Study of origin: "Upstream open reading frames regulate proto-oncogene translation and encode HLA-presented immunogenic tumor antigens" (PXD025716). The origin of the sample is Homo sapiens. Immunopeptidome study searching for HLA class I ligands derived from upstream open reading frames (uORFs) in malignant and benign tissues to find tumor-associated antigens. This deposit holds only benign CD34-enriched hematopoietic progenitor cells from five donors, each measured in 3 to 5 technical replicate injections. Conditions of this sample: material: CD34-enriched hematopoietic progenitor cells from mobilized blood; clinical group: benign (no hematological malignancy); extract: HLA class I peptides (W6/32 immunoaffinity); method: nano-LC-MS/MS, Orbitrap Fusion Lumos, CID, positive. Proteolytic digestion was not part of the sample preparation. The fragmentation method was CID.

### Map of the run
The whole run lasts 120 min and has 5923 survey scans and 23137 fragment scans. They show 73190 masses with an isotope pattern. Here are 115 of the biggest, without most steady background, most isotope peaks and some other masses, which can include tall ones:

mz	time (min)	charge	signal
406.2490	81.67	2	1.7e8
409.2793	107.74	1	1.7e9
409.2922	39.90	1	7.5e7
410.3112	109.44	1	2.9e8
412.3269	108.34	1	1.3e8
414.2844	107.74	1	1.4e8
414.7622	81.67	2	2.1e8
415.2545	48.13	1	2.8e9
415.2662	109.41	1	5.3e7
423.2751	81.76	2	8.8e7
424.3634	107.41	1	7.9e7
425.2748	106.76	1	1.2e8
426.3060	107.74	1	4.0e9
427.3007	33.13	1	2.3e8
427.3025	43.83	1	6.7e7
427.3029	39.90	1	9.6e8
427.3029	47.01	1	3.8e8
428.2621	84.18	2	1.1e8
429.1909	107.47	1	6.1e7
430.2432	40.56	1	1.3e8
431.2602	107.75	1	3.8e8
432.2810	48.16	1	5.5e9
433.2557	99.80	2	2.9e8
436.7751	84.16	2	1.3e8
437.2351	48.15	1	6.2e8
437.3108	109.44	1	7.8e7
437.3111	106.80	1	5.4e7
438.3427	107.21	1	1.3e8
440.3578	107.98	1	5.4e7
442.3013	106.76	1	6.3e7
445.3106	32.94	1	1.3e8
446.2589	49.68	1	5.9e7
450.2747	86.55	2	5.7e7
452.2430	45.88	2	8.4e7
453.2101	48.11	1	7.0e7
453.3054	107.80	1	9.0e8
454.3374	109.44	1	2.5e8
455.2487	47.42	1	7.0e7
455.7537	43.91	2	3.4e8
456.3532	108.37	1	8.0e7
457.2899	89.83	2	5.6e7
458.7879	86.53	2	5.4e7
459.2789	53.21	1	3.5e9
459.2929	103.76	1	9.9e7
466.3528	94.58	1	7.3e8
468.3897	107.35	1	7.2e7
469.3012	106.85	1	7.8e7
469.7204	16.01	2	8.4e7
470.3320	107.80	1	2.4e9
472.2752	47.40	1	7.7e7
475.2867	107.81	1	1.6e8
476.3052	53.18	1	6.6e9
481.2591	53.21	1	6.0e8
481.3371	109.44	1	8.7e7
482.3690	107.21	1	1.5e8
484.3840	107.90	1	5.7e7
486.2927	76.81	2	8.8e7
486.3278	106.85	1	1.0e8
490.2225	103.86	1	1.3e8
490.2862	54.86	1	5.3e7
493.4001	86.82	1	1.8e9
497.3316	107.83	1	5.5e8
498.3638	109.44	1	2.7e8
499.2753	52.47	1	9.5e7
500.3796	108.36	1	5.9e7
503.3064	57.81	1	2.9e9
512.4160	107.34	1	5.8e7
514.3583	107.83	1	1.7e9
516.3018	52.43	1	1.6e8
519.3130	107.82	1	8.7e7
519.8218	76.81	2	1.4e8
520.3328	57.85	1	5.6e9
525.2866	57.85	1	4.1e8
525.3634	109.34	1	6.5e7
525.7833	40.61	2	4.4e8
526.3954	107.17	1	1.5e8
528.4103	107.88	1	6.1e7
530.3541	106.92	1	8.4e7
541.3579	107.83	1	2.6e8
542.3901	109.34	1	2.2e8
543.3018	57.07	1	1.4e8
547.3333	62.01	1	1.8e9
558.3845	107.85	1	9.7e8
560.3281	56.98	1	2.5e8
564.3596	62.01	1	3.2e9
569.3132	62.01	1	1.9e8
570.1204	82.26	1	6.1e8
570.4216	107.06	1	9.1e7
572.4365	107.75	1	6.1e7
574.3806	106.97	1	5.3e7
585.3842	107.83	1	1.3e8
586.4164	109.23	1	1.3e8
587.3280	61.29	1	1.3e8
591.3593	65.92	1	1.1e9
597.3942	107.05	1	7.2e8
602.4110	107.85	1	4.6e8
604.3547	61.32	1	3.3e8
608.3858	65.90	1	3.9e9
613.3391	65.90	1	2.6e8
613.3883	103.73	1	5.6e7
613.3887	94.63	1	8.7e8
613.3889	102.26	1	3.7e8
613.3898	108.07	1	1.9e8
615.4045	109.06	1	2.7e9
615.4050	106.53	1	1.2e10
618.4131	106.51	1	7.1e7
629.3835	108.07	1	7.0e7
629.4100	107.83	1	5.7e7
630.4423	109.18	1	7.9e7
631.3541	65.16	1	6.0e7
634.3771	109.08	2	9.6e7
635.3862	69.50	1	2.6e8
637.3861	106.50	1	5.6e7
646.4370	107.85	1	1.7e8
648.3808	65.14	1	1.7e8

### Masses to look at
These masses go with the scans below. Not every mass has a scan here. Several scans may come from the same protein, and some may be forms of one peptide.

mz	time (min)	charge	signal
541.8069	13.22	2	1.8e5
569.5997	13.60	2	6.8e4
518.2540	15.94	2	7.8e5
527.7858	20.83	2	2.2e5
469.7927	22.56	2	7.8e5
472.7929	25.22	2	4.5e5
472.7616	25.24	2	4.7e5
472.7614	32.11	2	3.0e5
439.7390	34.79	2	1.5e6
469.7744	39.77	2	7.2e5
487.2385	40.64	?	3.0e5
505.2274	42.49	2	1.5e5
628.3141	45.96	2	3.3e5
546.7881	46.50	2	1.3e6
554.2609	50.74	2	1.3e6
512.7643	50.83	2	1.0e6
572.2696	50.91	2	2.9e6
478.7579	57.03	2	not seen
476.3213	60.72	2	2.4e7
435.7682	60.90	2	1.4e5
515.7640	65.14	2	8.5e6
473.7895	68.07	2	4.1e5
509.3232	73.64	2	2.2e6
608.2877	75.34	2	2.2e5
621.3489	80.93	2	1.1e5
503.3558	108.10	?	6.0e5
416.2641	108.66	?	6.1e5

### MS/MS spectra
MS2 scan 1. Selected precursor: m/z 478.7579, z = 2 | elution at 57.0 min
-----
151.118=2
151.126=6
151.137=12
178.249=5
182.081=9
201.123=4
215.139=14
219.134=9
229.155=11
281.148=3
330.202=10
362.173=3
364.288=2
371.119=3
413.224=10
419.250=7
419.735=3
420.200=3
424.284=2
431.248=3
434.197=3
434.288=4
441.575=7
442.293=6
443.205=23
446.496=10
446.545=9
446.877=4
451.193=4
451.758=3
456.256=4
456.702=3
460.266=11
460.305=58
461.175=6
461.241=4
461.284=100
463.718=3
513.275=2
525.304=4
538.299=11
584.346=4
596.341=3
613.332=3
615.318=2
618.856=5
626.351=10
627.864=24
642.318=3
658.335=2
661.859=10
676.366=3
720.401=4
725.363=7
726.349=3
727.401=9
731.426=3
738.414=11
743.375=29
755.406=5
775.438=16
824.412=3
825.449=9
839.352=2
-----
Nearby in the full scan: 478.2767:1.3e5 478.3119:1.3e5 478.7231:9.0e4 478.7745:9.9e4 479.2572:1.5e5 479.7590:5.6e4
Hits:
#1 SLIFSQVY - 60%
#2 SLSALGFVY - 20%
The evidence is split between these peptides.
Protein: Protein FAN (NSMAF, Q92636), if the peptide is right
Matched peaks for the first candidate: 182.081 -> y1, 201.123 -> b2, 281.148 -> y2, 461.284 -> b4, 676.366 -> b6, 775.438 -> b7

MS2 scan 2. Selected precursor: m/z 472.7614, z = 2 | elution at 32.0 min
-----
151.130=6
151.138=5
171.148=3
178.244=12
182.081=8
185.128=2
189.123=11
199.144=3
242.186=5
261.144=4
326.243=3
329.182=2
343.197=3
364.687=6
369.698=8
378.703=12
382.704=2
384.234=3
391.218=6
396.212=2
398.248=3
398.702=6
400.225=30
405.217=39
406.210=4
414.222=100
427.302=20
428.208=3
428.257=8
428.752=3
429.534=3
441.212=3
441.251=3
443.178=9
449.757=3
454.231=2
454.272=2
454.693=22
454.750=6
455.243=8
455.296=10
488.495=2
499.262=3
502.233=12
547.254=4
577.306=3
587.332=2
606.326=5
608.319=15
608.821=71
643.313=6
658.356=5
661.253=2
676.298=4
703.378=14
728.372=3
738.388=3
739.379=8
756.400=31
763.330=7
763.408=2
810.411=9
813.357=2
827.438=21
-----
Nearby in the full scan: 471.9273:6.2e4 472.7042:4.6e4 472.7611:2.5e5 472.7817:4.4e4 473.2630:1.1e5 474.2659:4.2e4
Hits: none found

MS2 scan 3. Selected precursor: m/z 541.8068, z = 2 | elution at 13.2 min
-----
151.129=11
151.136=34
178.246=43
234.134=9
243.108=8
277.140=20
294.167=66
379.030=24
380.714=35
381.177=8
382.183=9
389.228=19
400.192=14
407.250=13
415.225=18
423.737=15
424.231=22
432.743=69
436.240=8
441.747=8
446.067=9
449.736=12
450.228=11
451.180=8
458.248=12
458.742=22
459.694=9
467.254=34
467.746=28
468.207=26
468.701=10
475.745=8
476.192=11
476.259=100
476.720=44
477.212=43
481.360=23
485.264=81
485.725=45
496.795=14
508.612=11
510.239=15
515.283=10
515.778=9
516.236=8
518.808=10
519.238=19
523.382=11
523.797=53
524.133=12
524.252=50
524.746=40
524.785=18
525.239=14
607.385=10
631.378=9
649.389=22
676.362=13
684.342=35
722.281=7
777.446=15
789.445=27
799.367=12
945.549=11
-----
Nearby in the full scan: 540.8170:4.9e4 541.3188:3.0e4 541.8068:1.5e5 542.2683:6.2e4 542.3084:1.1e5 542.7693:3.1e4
Hits:
#1 HRLKNQSSL - 99%
Protein: Chromodomain-helicase-DNA-binding protein 1-like (CHD1L, Q86WJ1)
Matched peaks: 277.140 -> b2-17, 294.167 -> b2, 380.714 -> b6-17^2+, 389.228 -> b6^2+, 407.250 -> b3, 423.737 -> b7-18^2+, 424.231 -> b7-17^2+, 432.743 -> b7^2+, 467.254 -> b8-18^2+, 467.746 -> b8-17^2+, 476.259 -> b8^2+, 631.378 -> b5-18, 649.389 -> b5, 676.362 -> y6, 777.446 -> b6, 789.445 -> y7, 945.549 -> y8

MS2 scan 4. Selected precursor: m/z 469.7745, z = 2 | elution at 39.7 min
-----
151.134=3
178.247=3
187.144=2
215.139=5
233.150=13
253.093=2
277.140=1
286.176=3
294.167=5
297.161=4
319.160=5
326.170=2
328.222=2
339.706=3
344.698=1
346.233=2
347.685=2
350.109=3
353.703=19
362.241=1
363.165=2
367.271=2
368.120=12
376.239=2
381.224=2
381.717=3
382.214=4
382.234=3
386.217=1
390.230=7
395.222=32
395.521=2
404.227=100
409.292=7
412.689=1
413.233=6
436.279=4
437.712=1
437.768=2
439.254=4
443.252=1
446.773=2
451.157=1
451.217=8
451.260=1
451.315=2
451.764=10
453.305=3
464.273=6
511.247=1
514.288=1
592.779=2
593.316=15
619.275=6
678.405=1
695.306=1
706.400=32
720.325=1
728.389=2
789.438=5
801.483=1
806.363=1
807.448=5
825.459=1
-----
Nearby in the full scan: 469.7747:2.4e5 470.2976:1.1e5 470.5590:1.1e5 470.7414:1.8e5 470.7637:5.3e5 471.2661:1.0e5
Hits:
#1 HRGIELTL - 99%
Protein: Serine hydroxymethyltransferase, cytosolic (SHMT1, P34896)
Matched peaks: 215.139 -> y2-18, 233.150 -> y2, 277.140 -> b2-17, 294.167 -> b2, 297.161 -> b5^2+, 328.222 -> y3-18, 344.698 -> b6-18^2+, 346.233 -> y3, 353.703 -> b6^2+, 395.222 -> b7-18^2+, 404.227 -> b7^2+, 436.279 -> a4, 464.273 -> b4, 593.316 -> b5, 678.405 -> a6, 706.400 -> b6, 789.438 -> b7-18, 801.483 -> y7, 807.448 -> b7

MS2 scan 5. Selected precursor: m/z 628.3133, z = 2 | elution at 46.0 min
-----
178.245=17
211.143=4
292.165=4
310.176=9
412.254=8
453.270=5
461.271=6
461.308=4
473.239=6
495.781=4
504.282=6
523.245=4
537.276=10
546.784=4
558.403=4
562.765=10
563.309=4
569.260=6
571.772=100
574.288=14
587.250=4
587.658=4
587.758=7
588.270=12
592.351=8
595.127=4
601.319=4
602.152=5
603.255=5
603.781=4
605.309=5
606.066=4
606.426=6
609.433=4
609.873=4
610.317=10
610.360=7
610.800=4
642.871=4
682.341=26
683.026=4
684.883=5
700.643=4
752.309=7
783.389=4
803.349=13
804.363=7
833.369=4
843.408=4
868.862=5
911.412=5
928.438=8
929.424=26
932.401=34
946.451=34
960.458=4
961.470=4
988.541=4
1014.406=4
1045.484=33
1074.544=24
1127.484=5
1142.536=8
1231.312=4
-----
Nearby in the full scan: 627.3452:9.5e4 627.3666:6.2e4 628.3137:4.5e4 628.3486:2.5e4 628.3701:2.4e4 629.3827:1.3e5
Hits:
#1 LPIENDTYKY - 99%
Protein: Syntaxin-binding protein 3 (STXBP3, O00186)
Matched peaks: 211.143 -> b2, 292.165 -> y2-18, 310.176 -> y2, 453.270 -> b4, 473.239 -> y3, 523.245 -> y8^2+, 562.765 -> y9-18^2+, 569.260 -> int(PIEND), 571.772 -> y9^2+, 574.288 -> y4, 682.341 -> b6, 783.389 -> b7, 803.349 -> y6, 928.438 -> b8-18, 929.424 -> b8-17, 932.401 -> y7, 946.451 -> b8, 1045.484 -> y8, 1074.544 -> b9, 1142.536 -> y9

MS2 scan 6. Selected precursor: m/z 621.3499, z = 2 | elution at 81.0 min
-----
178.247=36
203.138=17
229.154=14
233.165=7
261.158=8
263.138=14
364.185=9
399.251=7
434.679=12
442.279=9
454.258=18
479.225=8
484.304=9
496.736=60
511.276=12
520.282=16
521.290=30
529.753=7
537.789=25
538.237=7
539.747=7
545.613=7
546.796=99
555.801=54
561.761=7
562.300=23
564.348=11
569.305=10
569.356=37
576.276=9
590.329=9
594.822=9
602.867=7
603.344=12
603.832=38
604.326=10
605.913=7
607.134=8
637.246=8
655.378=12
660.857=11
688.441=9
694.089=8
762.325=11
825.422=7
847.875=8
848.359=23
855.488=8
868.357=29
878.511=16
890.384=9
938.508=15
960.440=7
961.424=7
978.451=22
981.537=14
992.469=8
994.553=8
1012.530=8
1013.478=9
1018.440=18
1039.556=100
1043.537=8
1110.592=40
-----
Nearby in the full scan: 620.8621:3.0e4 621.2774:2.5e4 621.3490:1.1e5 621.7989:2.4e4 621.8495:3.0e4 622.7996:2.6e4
Hits:
#1 SLWSLTHLTAL - 99%
Protein: CCR4-NOT transcription complex subunit 6-like (CNOT6L, Q96LI5) (or a close relative)
Matched peaks: 203.138 -> y2, 511.276 -> b9-18^2+, 520.282 -> b9^2+, 521.290 -> y9^2+, 546.796 -> b10-18^2+, 555.801 -> b10^2+, 569.305 -> b5-18, 655.378 -> y6, 825.422 -> b7, 855.488 -> y8, 938.508 -> b8, 1039.556 -> b9, 1110.592 -> b10

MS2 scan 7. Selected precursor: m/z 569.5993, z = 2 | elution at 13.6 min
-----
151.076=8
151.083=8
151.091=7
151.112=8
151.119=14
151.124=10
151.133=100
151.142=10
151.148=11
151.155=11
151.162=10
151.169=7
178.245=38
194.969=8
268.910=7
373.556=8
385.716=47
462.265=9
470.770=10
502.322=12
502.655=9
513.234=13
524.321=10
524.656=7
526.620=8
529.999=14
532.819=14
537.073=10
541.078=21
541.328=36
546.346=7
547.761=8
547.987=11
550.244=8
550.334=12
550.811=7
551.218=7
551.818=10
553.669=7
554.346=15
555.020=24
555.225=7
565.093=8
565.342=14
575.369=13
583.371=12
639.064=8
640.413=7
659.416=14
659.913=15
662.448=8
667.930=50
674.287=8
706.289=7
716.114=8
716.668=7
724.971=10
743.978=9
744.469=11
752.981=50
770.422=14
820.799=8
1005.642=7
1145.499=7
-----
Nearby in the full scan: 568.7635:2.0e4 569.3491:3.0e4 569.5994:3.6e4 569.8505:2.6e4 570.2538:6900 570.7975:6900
Hits: no peptide assigned

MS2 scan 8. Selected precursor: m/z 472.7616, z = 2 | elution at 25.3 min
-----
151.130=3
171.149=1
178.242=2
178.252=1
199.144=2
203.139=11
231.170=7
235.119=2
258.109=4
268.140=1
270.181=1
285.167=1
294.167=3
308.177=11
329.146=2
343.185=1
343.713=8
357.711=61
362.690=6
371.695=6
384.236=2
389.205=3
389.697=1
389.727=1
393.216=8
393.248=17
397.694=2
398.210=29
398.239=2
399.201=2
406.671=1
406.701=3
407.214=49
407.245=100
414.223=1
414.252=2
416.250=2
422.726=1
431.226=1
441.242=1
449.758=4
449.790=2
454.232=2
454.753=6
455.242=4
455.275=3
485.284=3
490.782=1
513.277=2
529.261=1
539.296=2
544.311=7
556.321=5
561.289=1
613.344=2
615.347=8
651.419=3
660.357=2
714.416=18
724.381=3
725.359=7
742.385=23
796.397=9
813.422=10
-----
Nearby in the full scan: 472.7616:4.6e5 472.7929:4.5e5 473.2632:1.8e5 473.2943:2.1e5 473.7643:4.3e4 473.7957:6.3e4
Hits:
#1 QRVTAGEAL - 99%
Protein: Mitogen-activated protein kinase 12 (MAPK12, P53778)
Matched peaks: 203.139 -> y2, 258.109 -> int(AGE), 268.140 -> b2-17, 285.167 -> b2, 329.146 -> int(AGEA), 362.690 -> b7-18^2+, 371.695 -> b7^2+, 384.236 -> b3, 389.205 -> y4, 398.210 -> b8-18^2+, 407.214 -> b8^2+, 485.284 -> b4, 539.296 -> b5-17, 556.321 -> b5, 561.289 -> y6, 613.344 -> b6, 660.357 -> y7, 724.381 -> b7-18, 725.359 -> b7-17, 742.385 -> b7, 796.397 -> b8-17, 813.422 -> b8
Further peaks fit a co-eluting peptide: HRHIAVVL (2+), giving 231.170 -> y2, 294.167 -> b2, 431.226 -> b3, 544.311 -> b4, 615.347 -> b5, 651.419 -> y6, 714.416 -> b6

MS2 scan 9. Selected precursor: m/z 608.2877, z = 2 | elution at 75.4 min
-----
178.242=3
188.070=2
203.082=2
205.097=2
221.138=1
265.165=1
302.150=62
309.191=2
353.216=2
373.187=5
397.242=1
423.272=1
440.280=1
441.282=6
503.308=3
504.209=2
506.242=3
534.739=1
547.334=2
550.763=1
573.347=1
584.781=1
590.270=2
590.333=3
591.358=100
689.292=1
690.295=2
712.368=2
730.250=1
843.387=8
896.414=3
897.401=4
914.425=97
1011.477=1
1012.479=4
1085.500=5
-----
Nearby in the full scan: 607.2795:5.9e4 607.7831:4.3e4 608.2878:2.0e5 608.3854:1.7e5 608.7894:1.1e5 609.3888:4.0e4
Hits:
#1 NPYEPELAPW - 90%
Protein: Tyrosine-protein kinase SYK (SYK, P43405)
Matched peaks: 205.097 -> y1, 302.150 -> y2, 373.187 -> y3, 504.209 -> b4, 712.368 -> y6, 843.387 -> b7, 896.414 -> b8-18, 897.401 -> b8-17, 914.425 -> b8, 1011.477 -> b9

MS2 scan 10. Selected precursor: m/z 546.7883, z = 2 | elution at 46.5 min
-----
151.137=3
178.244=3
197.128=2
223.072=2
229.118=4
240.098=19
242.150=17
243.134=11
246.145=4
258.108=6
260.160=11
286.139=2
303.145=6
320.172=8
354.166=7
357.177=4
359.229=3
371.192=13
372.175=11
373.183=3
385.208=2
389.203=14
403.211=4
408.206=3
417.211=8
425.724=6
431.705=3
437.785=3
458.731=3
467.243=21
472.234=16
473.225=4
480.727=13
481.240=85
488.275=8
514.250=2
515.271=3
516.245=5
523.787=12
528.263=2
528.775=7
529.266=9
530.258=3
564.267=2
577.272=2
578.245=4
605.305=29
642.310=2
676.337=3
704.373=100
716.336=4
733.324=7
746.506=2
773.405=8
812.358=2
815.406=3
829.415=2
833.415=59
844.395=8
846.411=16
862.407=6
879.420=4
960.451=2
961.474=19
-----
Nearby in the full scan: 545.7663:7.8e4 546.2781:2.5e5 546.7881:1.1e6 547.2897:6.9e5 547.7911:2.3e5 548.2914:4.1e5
Hits:
#1 YRDGLVEQL - 99%
Protein: Nucleolar complex protein 2 homolog (NOC2L, Q9Y3T9)
Matched peaks: 229.118 -> int(VE), 240.098 -> int(EQ-18), 242.150 -> y2-18, 243.134 -> y2-17, 258.108 -> int(EQ), 260.160 -> y2, 286.139 -> int(DGL), 303.145 -> b2-17, 320.172 -> b2, 357.177 -> int(VEQ), 371.192 -> y3-18, 372.175 -> y3-17, 385.208 -> int(DGLV), 389.203 -> y3, 408.206 -> b7-18^2+, 417.211 -> b7^2+, 472.234 -> b8-18^2+, 481.240 -> b8^2+, 488.275 -> y4, 605.305 -> b5, 704.373 -> b6, 773.405 -> y7, 815.406 -> b7-18, 833.415 -> b7, 961.474 -> b8

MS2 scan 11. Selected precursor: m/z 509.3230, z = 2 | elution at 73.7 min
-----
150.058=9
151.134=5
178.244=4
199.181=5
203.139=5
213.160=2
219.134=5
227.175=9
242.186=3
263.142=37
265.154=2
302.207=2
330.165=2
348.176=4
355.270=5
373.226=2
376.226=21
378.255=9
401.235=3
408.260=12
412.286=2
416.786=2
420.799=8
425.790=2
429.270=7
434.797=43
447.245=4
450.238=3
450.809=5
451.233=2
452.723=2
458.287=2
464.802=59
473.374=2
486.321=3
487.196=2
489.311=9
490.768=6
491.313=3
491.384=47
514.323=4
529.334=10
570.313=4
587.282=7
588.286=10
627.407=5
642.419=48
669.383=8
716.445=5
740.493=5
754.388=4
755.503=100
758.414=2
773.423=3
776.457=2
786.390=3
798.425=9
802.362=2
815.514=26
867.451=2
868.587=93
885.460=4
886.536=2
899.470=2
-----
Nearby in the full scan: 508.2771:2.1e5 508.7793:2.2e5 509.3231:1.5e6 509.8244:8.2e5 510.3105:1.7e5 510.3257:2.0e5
Hits:
#1 KLSSLIILM - 99%
Protein: Serpin H1 (SERPINH1, P50454)
Matched peaks: 150.058 -> y1, 199.181 -> int(LI-28), 227.175 -> int(LI), 242.186 -> b2, 263.142 -> y2, 376.226 -> y3, 378.255 -> b7^2+, 425.790 -> b8-18^2+, 434.797 -> b8^2+, 489.311 -> y4, 529.334 -> b5, 642.419 -> b6, 755.503 -> b7, 776.457 -> y7, 868.587 -> b8
Further peaks fit a co-eluting peptide: VLIDEVESL (2+), giving 213.160 -> b2, 219.134 -> y2, 348.176 -> y3, 447.245 -> y4, 570.313 -> b5, 669.383 -> b6, 798.425 -> b7, 885.460 -> b8

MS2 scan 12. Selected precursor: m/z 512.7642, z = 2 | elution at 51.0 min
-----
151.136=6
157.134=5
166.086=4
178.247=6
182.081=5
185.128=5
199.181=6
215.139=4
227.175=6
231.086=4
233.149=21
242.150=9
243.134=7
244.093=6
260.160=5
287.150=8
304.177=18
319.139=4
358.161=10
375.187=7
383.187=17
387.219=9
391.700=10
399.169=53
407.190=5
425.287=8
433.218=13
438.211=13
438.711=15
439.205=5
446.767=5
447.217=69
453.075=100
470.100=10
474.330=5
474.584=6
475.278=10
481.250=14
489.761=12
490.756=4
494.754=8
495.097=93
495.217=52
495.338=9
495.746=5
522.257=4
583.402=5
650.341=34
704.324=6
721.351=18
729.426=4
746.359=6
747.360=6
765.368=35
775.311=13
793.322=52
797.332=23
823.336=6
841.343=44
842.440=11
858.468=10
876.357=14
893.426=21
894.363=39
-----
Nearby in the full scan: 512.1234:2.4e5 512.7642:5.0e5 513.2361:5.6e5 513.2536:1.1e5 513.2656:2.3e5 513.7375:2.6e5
Hits:
#1 FRAGAFDQL - 99%
Protein: Signal recognition particle subunit SRP54 (SRP54, P61011)
Matched peaks: 242.150 -> y2-18, 243.134 -> y2-17, 260.160 -> y2, 287.150 -> b2-17, 304.177 -> b2, 358.161 -> y3-17, 375.187 -> y3, 383.187 -> b7^2+, 438.211 -> b8-18^2+, 438.711 -> b8-18^2+ 13C, 447.217 -> b8^2+, 522.257 -> y4, 650.341 -> b6, 704.324 -> y7-17, 721.351 -> y7, 747.360 -> b7-18, 765.368 -> b7, 893.426 -> b8

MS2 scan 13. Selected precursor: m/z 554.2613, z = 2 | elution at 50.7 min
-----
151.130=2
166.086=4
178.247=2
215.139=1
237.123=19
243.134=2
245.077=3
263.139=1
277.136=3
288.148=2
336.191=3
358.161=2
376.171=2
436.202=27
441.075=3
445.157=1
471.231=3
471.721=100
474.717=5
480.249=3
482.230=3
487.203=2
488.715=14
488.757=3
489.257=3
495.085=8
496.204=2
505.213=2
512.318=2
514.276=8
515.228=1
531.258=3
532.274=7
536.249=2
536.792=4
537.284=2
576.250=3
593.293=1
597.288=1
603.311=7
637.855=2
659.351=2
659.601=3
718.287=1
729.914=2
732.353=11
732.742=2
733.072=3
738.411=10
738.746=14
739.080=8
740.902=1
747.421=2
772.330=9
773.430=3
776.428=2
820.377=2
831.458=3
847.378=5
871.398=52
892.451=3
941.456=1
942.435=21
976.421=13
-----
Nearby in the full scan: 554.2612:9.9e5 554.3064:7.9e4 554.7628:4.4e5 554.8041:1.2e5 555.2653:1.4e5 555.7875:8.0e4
Hits:
#1 MRMLAEDEL - 99%
Protein: ADP-ribosylation factor 3 (ARF3, P61204) (or a close relative)
Matched peaks: 243.134 -> y2-18, 288.148 -> b2, 358.161 -> y3-18, 376.171 -> y3, 487.203 -> y4-18, 488.715 -> b8^2+, 505.213 -> y4, 532.274 -> b4, 576.250 -> y5, 603.311 -> b5, 732.353 -> b6, 820.377 -> y7, 847.378 -> b7, 976.421 -> b8
Further peaks fit a co-eluting peptide: M[+15.9949]PAAQEGAVAF (2+), giving 166.086 -> y1, 237.123 -> y2, 336.191 -> y3, 515.228 -> b5, 593.293 -> y6, 772.330 -> b8, 871.398 -> b9, 942.435 -> b10

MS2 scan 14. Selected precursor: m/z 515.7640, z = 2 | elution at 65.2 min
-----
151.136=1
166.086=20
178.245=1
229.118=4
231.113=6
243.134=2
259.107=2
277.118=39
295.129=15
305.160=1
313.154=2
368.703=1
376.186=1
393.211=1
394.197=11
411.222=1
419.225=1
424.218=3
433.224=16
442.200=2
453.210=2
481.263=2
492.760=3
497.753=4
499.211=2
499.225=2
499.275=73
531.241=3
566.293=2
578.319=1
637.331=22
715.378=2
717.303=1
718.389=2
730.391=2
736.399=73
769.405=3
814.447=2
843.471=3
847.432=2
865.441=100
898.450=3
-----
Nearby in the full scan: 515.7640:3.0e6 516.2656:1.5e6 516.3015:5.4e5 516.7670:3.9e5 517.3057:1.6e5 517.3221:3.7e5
Hits:
#1 DTVHLAVEF - 99%
Protein: Leucine-rich alpha-2-glycoprotein (LRG1, P02750)
Matched peaks: 166.086 -> y1, 229.118 -> int(VE), 277.118 -> y2-18, 295.129 -> y2, 368.703 -> b7^2+, 376.186 -> y3-18, 394.197 -> y3, 424.218 -> b8-18^2+, 433.224 -> b8^2+, 453.210 -> b4, 566.293 -> b5, 578.319 -> y5, 637.331 -> b6, 715.378 -> y6, 718.389 -> b7-18, 736.399 -> b7, 814.447 -> y7, 847.432 -> b8-18, 865.441 -> b8

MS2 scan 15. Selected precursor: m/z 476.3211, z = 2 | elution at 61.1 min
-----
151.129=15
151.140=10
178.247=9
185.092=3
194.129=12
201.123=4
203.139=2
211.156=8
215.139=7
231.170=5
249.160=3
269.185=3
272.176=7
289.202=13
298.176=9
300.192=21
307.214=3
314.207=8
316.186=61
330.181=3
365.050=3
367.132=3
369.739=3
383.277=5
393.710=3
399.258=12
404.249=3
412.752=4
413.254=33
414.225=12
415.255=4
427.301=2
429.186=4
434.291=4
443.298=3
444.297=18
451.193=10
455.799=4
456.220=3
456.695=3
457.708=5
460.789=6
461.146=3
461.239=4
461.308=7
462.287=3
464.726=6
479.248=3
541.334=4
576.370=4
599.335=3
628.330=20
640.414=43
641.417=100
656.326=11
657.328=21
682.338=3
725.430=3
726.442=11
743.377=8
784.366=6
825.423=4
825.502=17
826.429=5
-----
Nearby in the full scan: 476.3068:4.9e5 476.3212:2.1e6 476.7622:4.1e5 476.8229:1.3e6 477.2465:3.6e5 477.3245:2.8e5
Hits: no reliable match

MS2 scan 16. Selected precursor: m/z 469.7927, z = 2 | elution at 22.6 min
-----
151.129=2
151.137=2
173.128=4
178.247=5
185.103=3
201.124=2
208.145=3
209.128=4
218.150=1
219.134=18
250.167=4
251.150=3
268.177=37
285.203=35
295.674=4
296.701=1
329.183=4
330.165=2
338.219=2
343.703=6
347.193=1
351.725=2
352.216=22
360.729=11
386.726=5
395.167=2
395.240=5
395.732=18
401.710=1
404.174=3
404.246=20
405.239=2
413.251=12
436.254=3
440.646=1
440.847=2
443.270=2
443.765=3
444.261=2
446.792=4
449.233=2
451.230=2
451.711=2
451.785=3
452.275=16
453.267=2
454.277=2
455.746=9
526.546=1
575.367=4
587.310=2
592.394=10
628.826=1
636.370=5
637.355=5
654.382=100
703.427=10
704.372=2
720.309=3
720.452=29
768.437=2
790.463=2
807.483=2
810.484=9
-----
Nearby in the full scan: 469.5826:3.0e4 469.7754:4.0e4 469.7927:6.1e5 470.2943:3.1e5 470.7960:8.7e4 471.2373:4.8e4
Hits:
#1 KRPPLQSL - 99%
Protein: Rho GTPase-activating protein 9 (ARHGAP9, Q9BRR9)
Matched peaks: 201.124 -> y2-18, 219.134 -> y2, 268.177 -> b2-17, 285.203 -> b2, 296.701 -> b5^2+, 329.183 -> y3-18, 330.165 -> y3-17, 347.193 -> y3, 351.725 -> b6-18^2+, 352.216 -> b6-17^2+, 360.729 -> b6^2+, 395.240 -> b7-18^2+, 395.732 -> b7-17^2+, 404.246 -> b7^2+, 436.254 -> int(PPLQ), 575.367 -> b5-17, 592.394 -> b5, 636.370 -> y6-18, 637.355 -> y6-17, 654.382 -> y6, 703.427 -> b6-17, 720.452 -> b6, 790.463 -> b7-17, 807.483 -> b7, 810.484 -> y7

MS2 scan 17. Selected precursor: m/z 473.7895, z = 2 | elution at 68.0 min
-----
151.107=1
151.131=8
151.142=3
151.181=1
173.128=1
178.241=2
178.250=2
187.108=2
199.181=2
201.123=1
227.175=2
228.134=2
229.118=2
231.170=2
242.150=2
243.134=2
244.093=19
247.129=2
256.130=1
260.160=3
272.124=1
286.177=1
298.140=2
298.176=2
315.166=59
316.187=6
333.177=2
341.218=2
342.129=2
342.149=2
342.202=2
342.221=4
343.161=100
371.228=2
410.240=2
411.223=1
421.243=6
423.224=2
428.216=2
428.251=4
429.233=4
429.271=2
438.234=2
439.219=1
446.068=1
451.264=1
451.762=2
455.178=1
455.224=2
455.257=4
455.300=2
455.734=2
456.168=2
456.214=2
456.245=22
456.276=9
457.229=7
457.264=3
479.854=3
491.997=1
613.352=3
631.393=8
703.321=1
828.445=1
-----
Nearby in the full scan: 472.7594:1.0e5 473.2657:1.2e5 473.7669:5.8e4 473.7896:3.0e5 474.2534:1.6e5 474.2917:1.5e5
Hits:
#1 LLGHPISPI - 80%
Protein: Orphan sodium- and chloride-dependent neurotransmitter transporter NTT5 (SLC6A16, Q9GZN6), if the peptide is right
Matched peaks: 199.181 -> a2, 227.175 -> b2, 298.176 -> y3-18, 316.187 -> y3, 429.271 -> y4, 631.393 -> b6

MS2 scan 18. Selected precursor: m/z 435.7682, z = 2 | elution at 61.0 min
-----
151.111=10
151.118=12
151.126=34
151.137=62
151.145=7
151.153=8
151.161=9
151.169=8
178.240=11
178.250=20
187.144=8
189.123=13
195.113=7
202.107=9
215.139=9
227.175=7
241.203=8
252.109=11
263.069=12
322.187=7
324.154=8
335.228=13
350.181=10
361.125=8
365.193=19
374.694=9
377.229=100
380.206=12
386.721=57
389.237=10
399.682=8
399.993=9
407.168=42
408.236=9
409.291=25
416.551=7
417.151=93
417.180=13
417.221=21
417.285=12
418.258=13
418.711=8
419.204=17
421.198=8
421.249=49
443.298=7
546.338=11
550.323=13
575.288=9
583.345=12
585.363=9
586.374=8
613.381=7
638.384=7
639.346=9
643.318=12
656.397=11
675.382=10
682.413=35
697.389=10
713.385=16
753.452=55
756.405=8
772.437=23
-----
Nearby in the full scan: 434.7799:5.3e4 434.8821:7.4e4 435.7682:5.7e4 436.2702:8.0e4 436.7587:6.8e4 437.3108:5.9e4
Hits:
#1 TIAPVTVAV - 75%
#2 TLPTLGVAV - 25%
The evidence is split between these peptides.
Protein: Transcription factor Sp4 (SP4, Q02446), if the peptide is right
Matched peaks for the first candidate: 187.144 -> a2, 189.123 -> y2, 215.139 -> b2, 389.237 -> y4, 583.345 -> b6, 585.363 -> y6, 638.384 -> y7-18, 656.397 -> y7, 682.413 -> b7, 753.452 -> b8

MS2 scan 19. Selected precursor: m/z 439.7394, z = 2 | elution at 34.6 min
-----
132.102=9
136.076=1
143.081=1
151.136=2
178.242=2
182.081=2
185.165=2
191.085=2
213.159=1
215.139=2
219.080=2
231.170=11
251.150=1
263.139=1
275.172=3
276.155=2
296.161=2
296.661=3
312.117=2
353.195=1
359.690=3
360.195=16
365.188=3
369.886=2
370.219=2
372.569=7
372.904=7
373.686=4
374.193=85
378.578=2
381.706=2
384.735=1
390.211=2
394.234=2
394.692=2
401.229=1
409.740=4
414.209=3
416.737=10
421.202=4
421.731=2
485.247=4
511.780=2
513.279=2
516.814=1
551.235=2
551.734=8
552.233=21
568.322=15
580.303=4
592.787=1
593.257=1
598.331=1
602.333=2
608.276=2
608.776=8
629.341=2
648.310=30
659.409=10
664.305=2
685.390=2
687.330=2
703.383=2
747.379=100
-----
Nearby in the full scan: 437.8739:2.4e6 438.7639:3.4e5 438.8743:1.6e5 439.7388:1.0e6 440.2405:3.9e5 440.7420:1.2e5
Hits:
#1 GRAEAYVL - 99%
Protein: DNA-directed RNA polymerase I subunit RPA1 (POLR1A, O95602)
Matched peaks: 132.102 -> y1, 136.076 -> imm Y, 213.159 -> y2-18, 231.170 -> y2, 263.139 -> int(YV), 365.188 -> b7-18^2+, 374.193 -> b7^2+, 394.234 -> y3, 414.209 -> b4, 485.247 -> b5, 648.310 -> b6, 747.379 -> b7

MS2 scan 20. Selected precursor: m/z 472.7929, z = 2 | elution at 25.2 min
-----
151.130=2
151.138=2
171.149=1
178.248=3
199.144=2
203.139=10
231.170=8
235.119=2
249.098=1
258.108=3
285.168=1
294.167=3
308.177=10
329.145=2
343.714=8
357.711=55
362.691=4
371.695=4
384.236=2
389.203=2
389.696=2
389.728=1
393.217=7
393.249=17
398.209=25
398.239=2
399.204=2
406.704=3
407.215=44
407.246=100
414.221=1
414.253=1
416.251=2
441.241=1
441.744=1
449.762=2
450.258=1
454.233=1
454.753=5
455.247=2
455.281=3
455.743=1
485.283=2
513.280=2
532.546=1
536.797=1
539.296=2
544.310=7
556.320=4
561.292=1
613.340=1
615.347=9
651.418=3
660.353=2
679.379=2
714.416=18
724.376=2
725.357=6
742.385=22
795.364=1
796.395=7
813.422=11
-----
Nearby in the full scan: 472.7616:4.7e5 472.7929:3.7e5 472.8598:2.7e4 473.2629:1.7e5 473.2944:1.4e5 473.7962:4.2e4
Hits:
#1 HRHIAVVL - 99%
Protein: Syntaxin-binding protein 3 (STXBP3, O00186)
Matched peaks: 171.149 -> int(VV-28), 199.144 -> int(VV), 231.170 -> y2, 294.167 -> b2, 308.177 -> b5^2+, 357.711 -> b6^2+, 398.239 -> b7-18^2+, 407.246 -> b7^2+, 544.310 -> b4, 615.347 -> b5, 651.418 -> y6, 714.416 -> b6
Further peaks fit a co-eluting peptide: QRVTAGEAL (2+), giving 203.139 -> y2, 285.168 -> b2, 384.236 -> b3, 389.203 -> y4, 485.283 -> b4, 556.320 -> b5, 613.340 -> b6, 660.353 -> y7, 742.385 -> b7, 813.422 -> b8

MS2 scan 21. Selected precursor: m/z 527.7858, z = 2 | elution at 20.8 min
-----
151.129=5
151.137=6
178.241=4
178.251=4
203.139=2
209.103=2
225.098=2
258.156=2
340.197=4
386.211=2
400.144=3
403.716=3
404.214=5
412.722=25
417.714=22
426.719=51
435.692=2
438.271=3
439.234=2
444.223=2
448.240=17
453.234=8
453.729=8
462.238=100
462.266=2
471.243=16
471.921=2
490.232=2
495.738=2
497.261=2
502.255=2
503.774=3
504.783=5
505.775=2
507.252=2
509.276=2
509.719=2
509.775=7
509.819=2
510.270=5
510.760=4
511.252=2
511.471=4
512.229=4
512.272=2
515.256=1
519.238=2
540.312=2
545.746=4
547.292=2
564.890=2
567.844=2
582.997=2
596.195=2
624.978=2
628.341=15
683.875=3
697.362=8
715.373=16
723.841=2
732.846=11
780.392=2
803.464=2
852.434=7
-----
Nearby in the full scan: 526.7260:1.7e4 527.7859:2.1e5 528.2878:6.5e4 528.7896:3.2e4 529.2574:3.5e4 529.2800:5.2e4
Hits:
#1 TRQELSHAL - 99%
Protein: Pre-mRNA-processing factor 19 (PRPF19, Q9UMS4)
Matched peaks: 203.139 -> y2, 209.103 -> int(HA), 225.098 -> int(SH), 258.156 -> b2, 340.197 -> y3, 386.211 -> b3, 417.714 -> b7-18^2+, 426.719 -> b7^2+, 453.234 -> b8-18^2+, 453.729 -> b8-17^2+, 462.238 -> b8^2+, 515.256 -> b4, 540.312 -> y5, 628.341 -> b5, 697.362 -> b6-18, 715.373 -> b6, 780.392 -> y7-17, 852.434 -> b7

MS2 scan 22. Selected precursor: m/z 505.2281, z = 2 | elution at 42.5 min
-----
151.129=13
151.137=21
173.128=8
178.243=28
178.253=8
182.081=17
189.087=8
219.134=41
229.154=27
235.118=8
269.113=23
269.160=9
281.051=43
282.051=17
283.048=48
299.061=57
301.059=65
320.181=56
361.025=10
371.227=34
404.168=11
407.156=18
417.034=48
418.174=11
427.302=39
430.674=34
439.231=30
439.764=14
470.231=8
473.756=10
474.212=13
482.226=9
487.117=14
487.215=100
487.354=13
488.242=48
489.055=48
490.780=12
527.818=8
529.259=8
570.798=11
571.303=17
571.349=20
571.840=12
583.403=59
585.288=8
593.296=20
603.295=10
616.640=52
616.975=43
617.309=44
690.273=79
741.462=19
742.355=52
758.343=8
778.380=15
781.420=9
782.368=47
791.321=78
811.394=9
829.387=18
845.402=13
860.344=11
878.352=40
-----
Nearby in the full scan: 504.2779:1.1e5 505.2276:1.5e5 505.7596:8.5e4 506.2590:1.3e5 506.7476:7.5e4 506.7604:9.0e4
Hits:
#1 YQDPDATSL - 99%
Protein: Chromodomain-helicase-DNA-binding protein 1-like (CHD1L, Q86WJ1)
Matched peaks: 219.134 -> y2, 320.181 -> y3, 407.156 -> b3, 585.288 -> y6-18, 603.295 -> y6, 690.273 -> b6, 791.321 -> b7, 860.344 -> b8-18, 878.352 -> b8

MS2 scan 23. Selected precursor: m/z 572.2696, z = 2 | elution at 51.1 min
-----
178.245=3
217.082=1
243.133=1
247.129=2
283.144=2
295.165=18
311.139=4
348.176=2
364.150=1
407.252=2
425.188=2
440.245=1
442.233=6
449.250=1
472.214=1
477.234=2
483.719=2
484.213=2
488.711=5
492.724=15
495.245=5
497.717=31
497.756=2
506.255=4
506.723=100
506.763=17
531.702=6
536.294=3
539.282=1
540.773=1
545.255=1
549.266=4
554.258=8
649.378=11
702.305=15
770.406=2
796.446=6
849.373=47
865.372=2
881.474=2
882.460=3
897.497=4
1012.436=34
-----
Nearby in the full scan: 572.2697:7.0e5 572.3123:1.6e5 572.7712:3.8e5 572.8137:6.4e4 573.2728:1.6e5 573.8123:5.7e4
Hits:
#1 ARDETEFYL - 99%
Protein: Large ribosomal subunit protein eL33 (RPL35A, P18077)
Matched peaks: 283.144 -> int(FY-28), 295.165 -> y2, 311.139 -> int(FY), 425.188 -> b7^2+, 442.233 -> y3, 472.214 -> b4, 497.717 -> b8-18^2+, 506.723 -> b8^2+, 702.305 -> b6, 849.373 -> b7, 1012.436 -> b8
Further peaks fit a co-eluting peptide: RHIEIFTDL (2+), giving 247.129 -> y2, 348.176 -> y3, 407.252 -> b3, 495.245 -> y4, 536.294 -> b4, 649.378 -> b5, 796.446 -> b6, 897.497 -> b7

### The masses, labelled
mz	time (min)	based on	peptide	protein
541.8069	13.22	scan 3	HRLKNQSSL	CHD1L
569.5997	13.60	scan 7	unknown	-
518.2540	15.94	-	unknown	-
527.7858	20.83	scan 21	TRQELSHAL	PRPF19
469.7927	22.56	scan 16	KRPPLQSL	ARHGAP9
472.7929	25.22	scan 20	HRHIAVVL	STXBP3
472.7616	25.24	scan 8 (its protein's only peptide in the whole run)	QRVTAGEAL	MAPK12 (rests on one peptide)
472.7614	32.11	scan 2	unknown	-
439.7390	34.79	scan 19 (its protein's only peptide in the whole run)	GRAEAYVL	POLR1A (rests on one peptide)
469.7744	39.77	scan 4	HRGIELTL	SHMT1
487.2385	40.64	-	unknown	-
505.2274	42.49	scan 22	YQDPDATSL	CHD1L
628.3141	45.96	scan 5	LPIENDTYKY	STXBP3
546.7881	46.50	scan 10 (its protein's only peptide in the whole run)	YRDGLVEQL	NOC2L (rests on one peptide)
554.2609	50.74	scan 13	MRMLAEDEL	ARF3 (or a close relative)
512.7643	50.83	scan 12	FRAGAFDQL	SRP54
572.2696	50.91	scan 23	ARDETEFYL	RPL35A
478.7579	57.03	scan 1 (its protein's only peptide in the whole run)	SLIFSQVY (uncertain)	NSMAF, if the peptide is right (rests on one peptide)
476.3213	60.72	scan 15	unknown	-
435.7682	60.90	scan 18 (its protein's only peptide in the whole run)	TIAPVTVAV (uncertain)	SP4, if the peptide is right (rests on one peptide)
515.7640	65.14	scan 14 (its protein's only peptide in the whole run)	DTVHLAVEF	LRG1 (rests on one peptide)
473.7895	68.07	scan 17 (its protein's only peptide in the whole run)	LLGHPISPI (uncertain)	SLC6A16, if the peptide is right (rests on one peptide)
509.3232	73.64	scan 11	KLSSLIILM	SERPINH1
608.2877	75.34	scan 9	NPYEPELAPW	SYK
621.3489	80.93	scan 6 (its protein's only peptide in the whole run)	SLWSLTHLTAL	CNOT6L (or a close relative) (rests on one peptide)
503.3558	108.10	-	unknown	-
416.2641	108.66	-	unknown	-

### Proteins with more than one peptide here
- Scans 3 and 22: 2 peptides of Chromodomain-helicase-DNA-binding protein 1-like (CHD1L, Q86WJ1). These scans cover residues 177-185 and 709-717 of its 897 residues.
- Scans 5 and 20: 2 peptides of Syntaxin-binding protein 3 (STXBP3, O00186). These scans cover residues 262-271 and 294-301 of its 592 residues.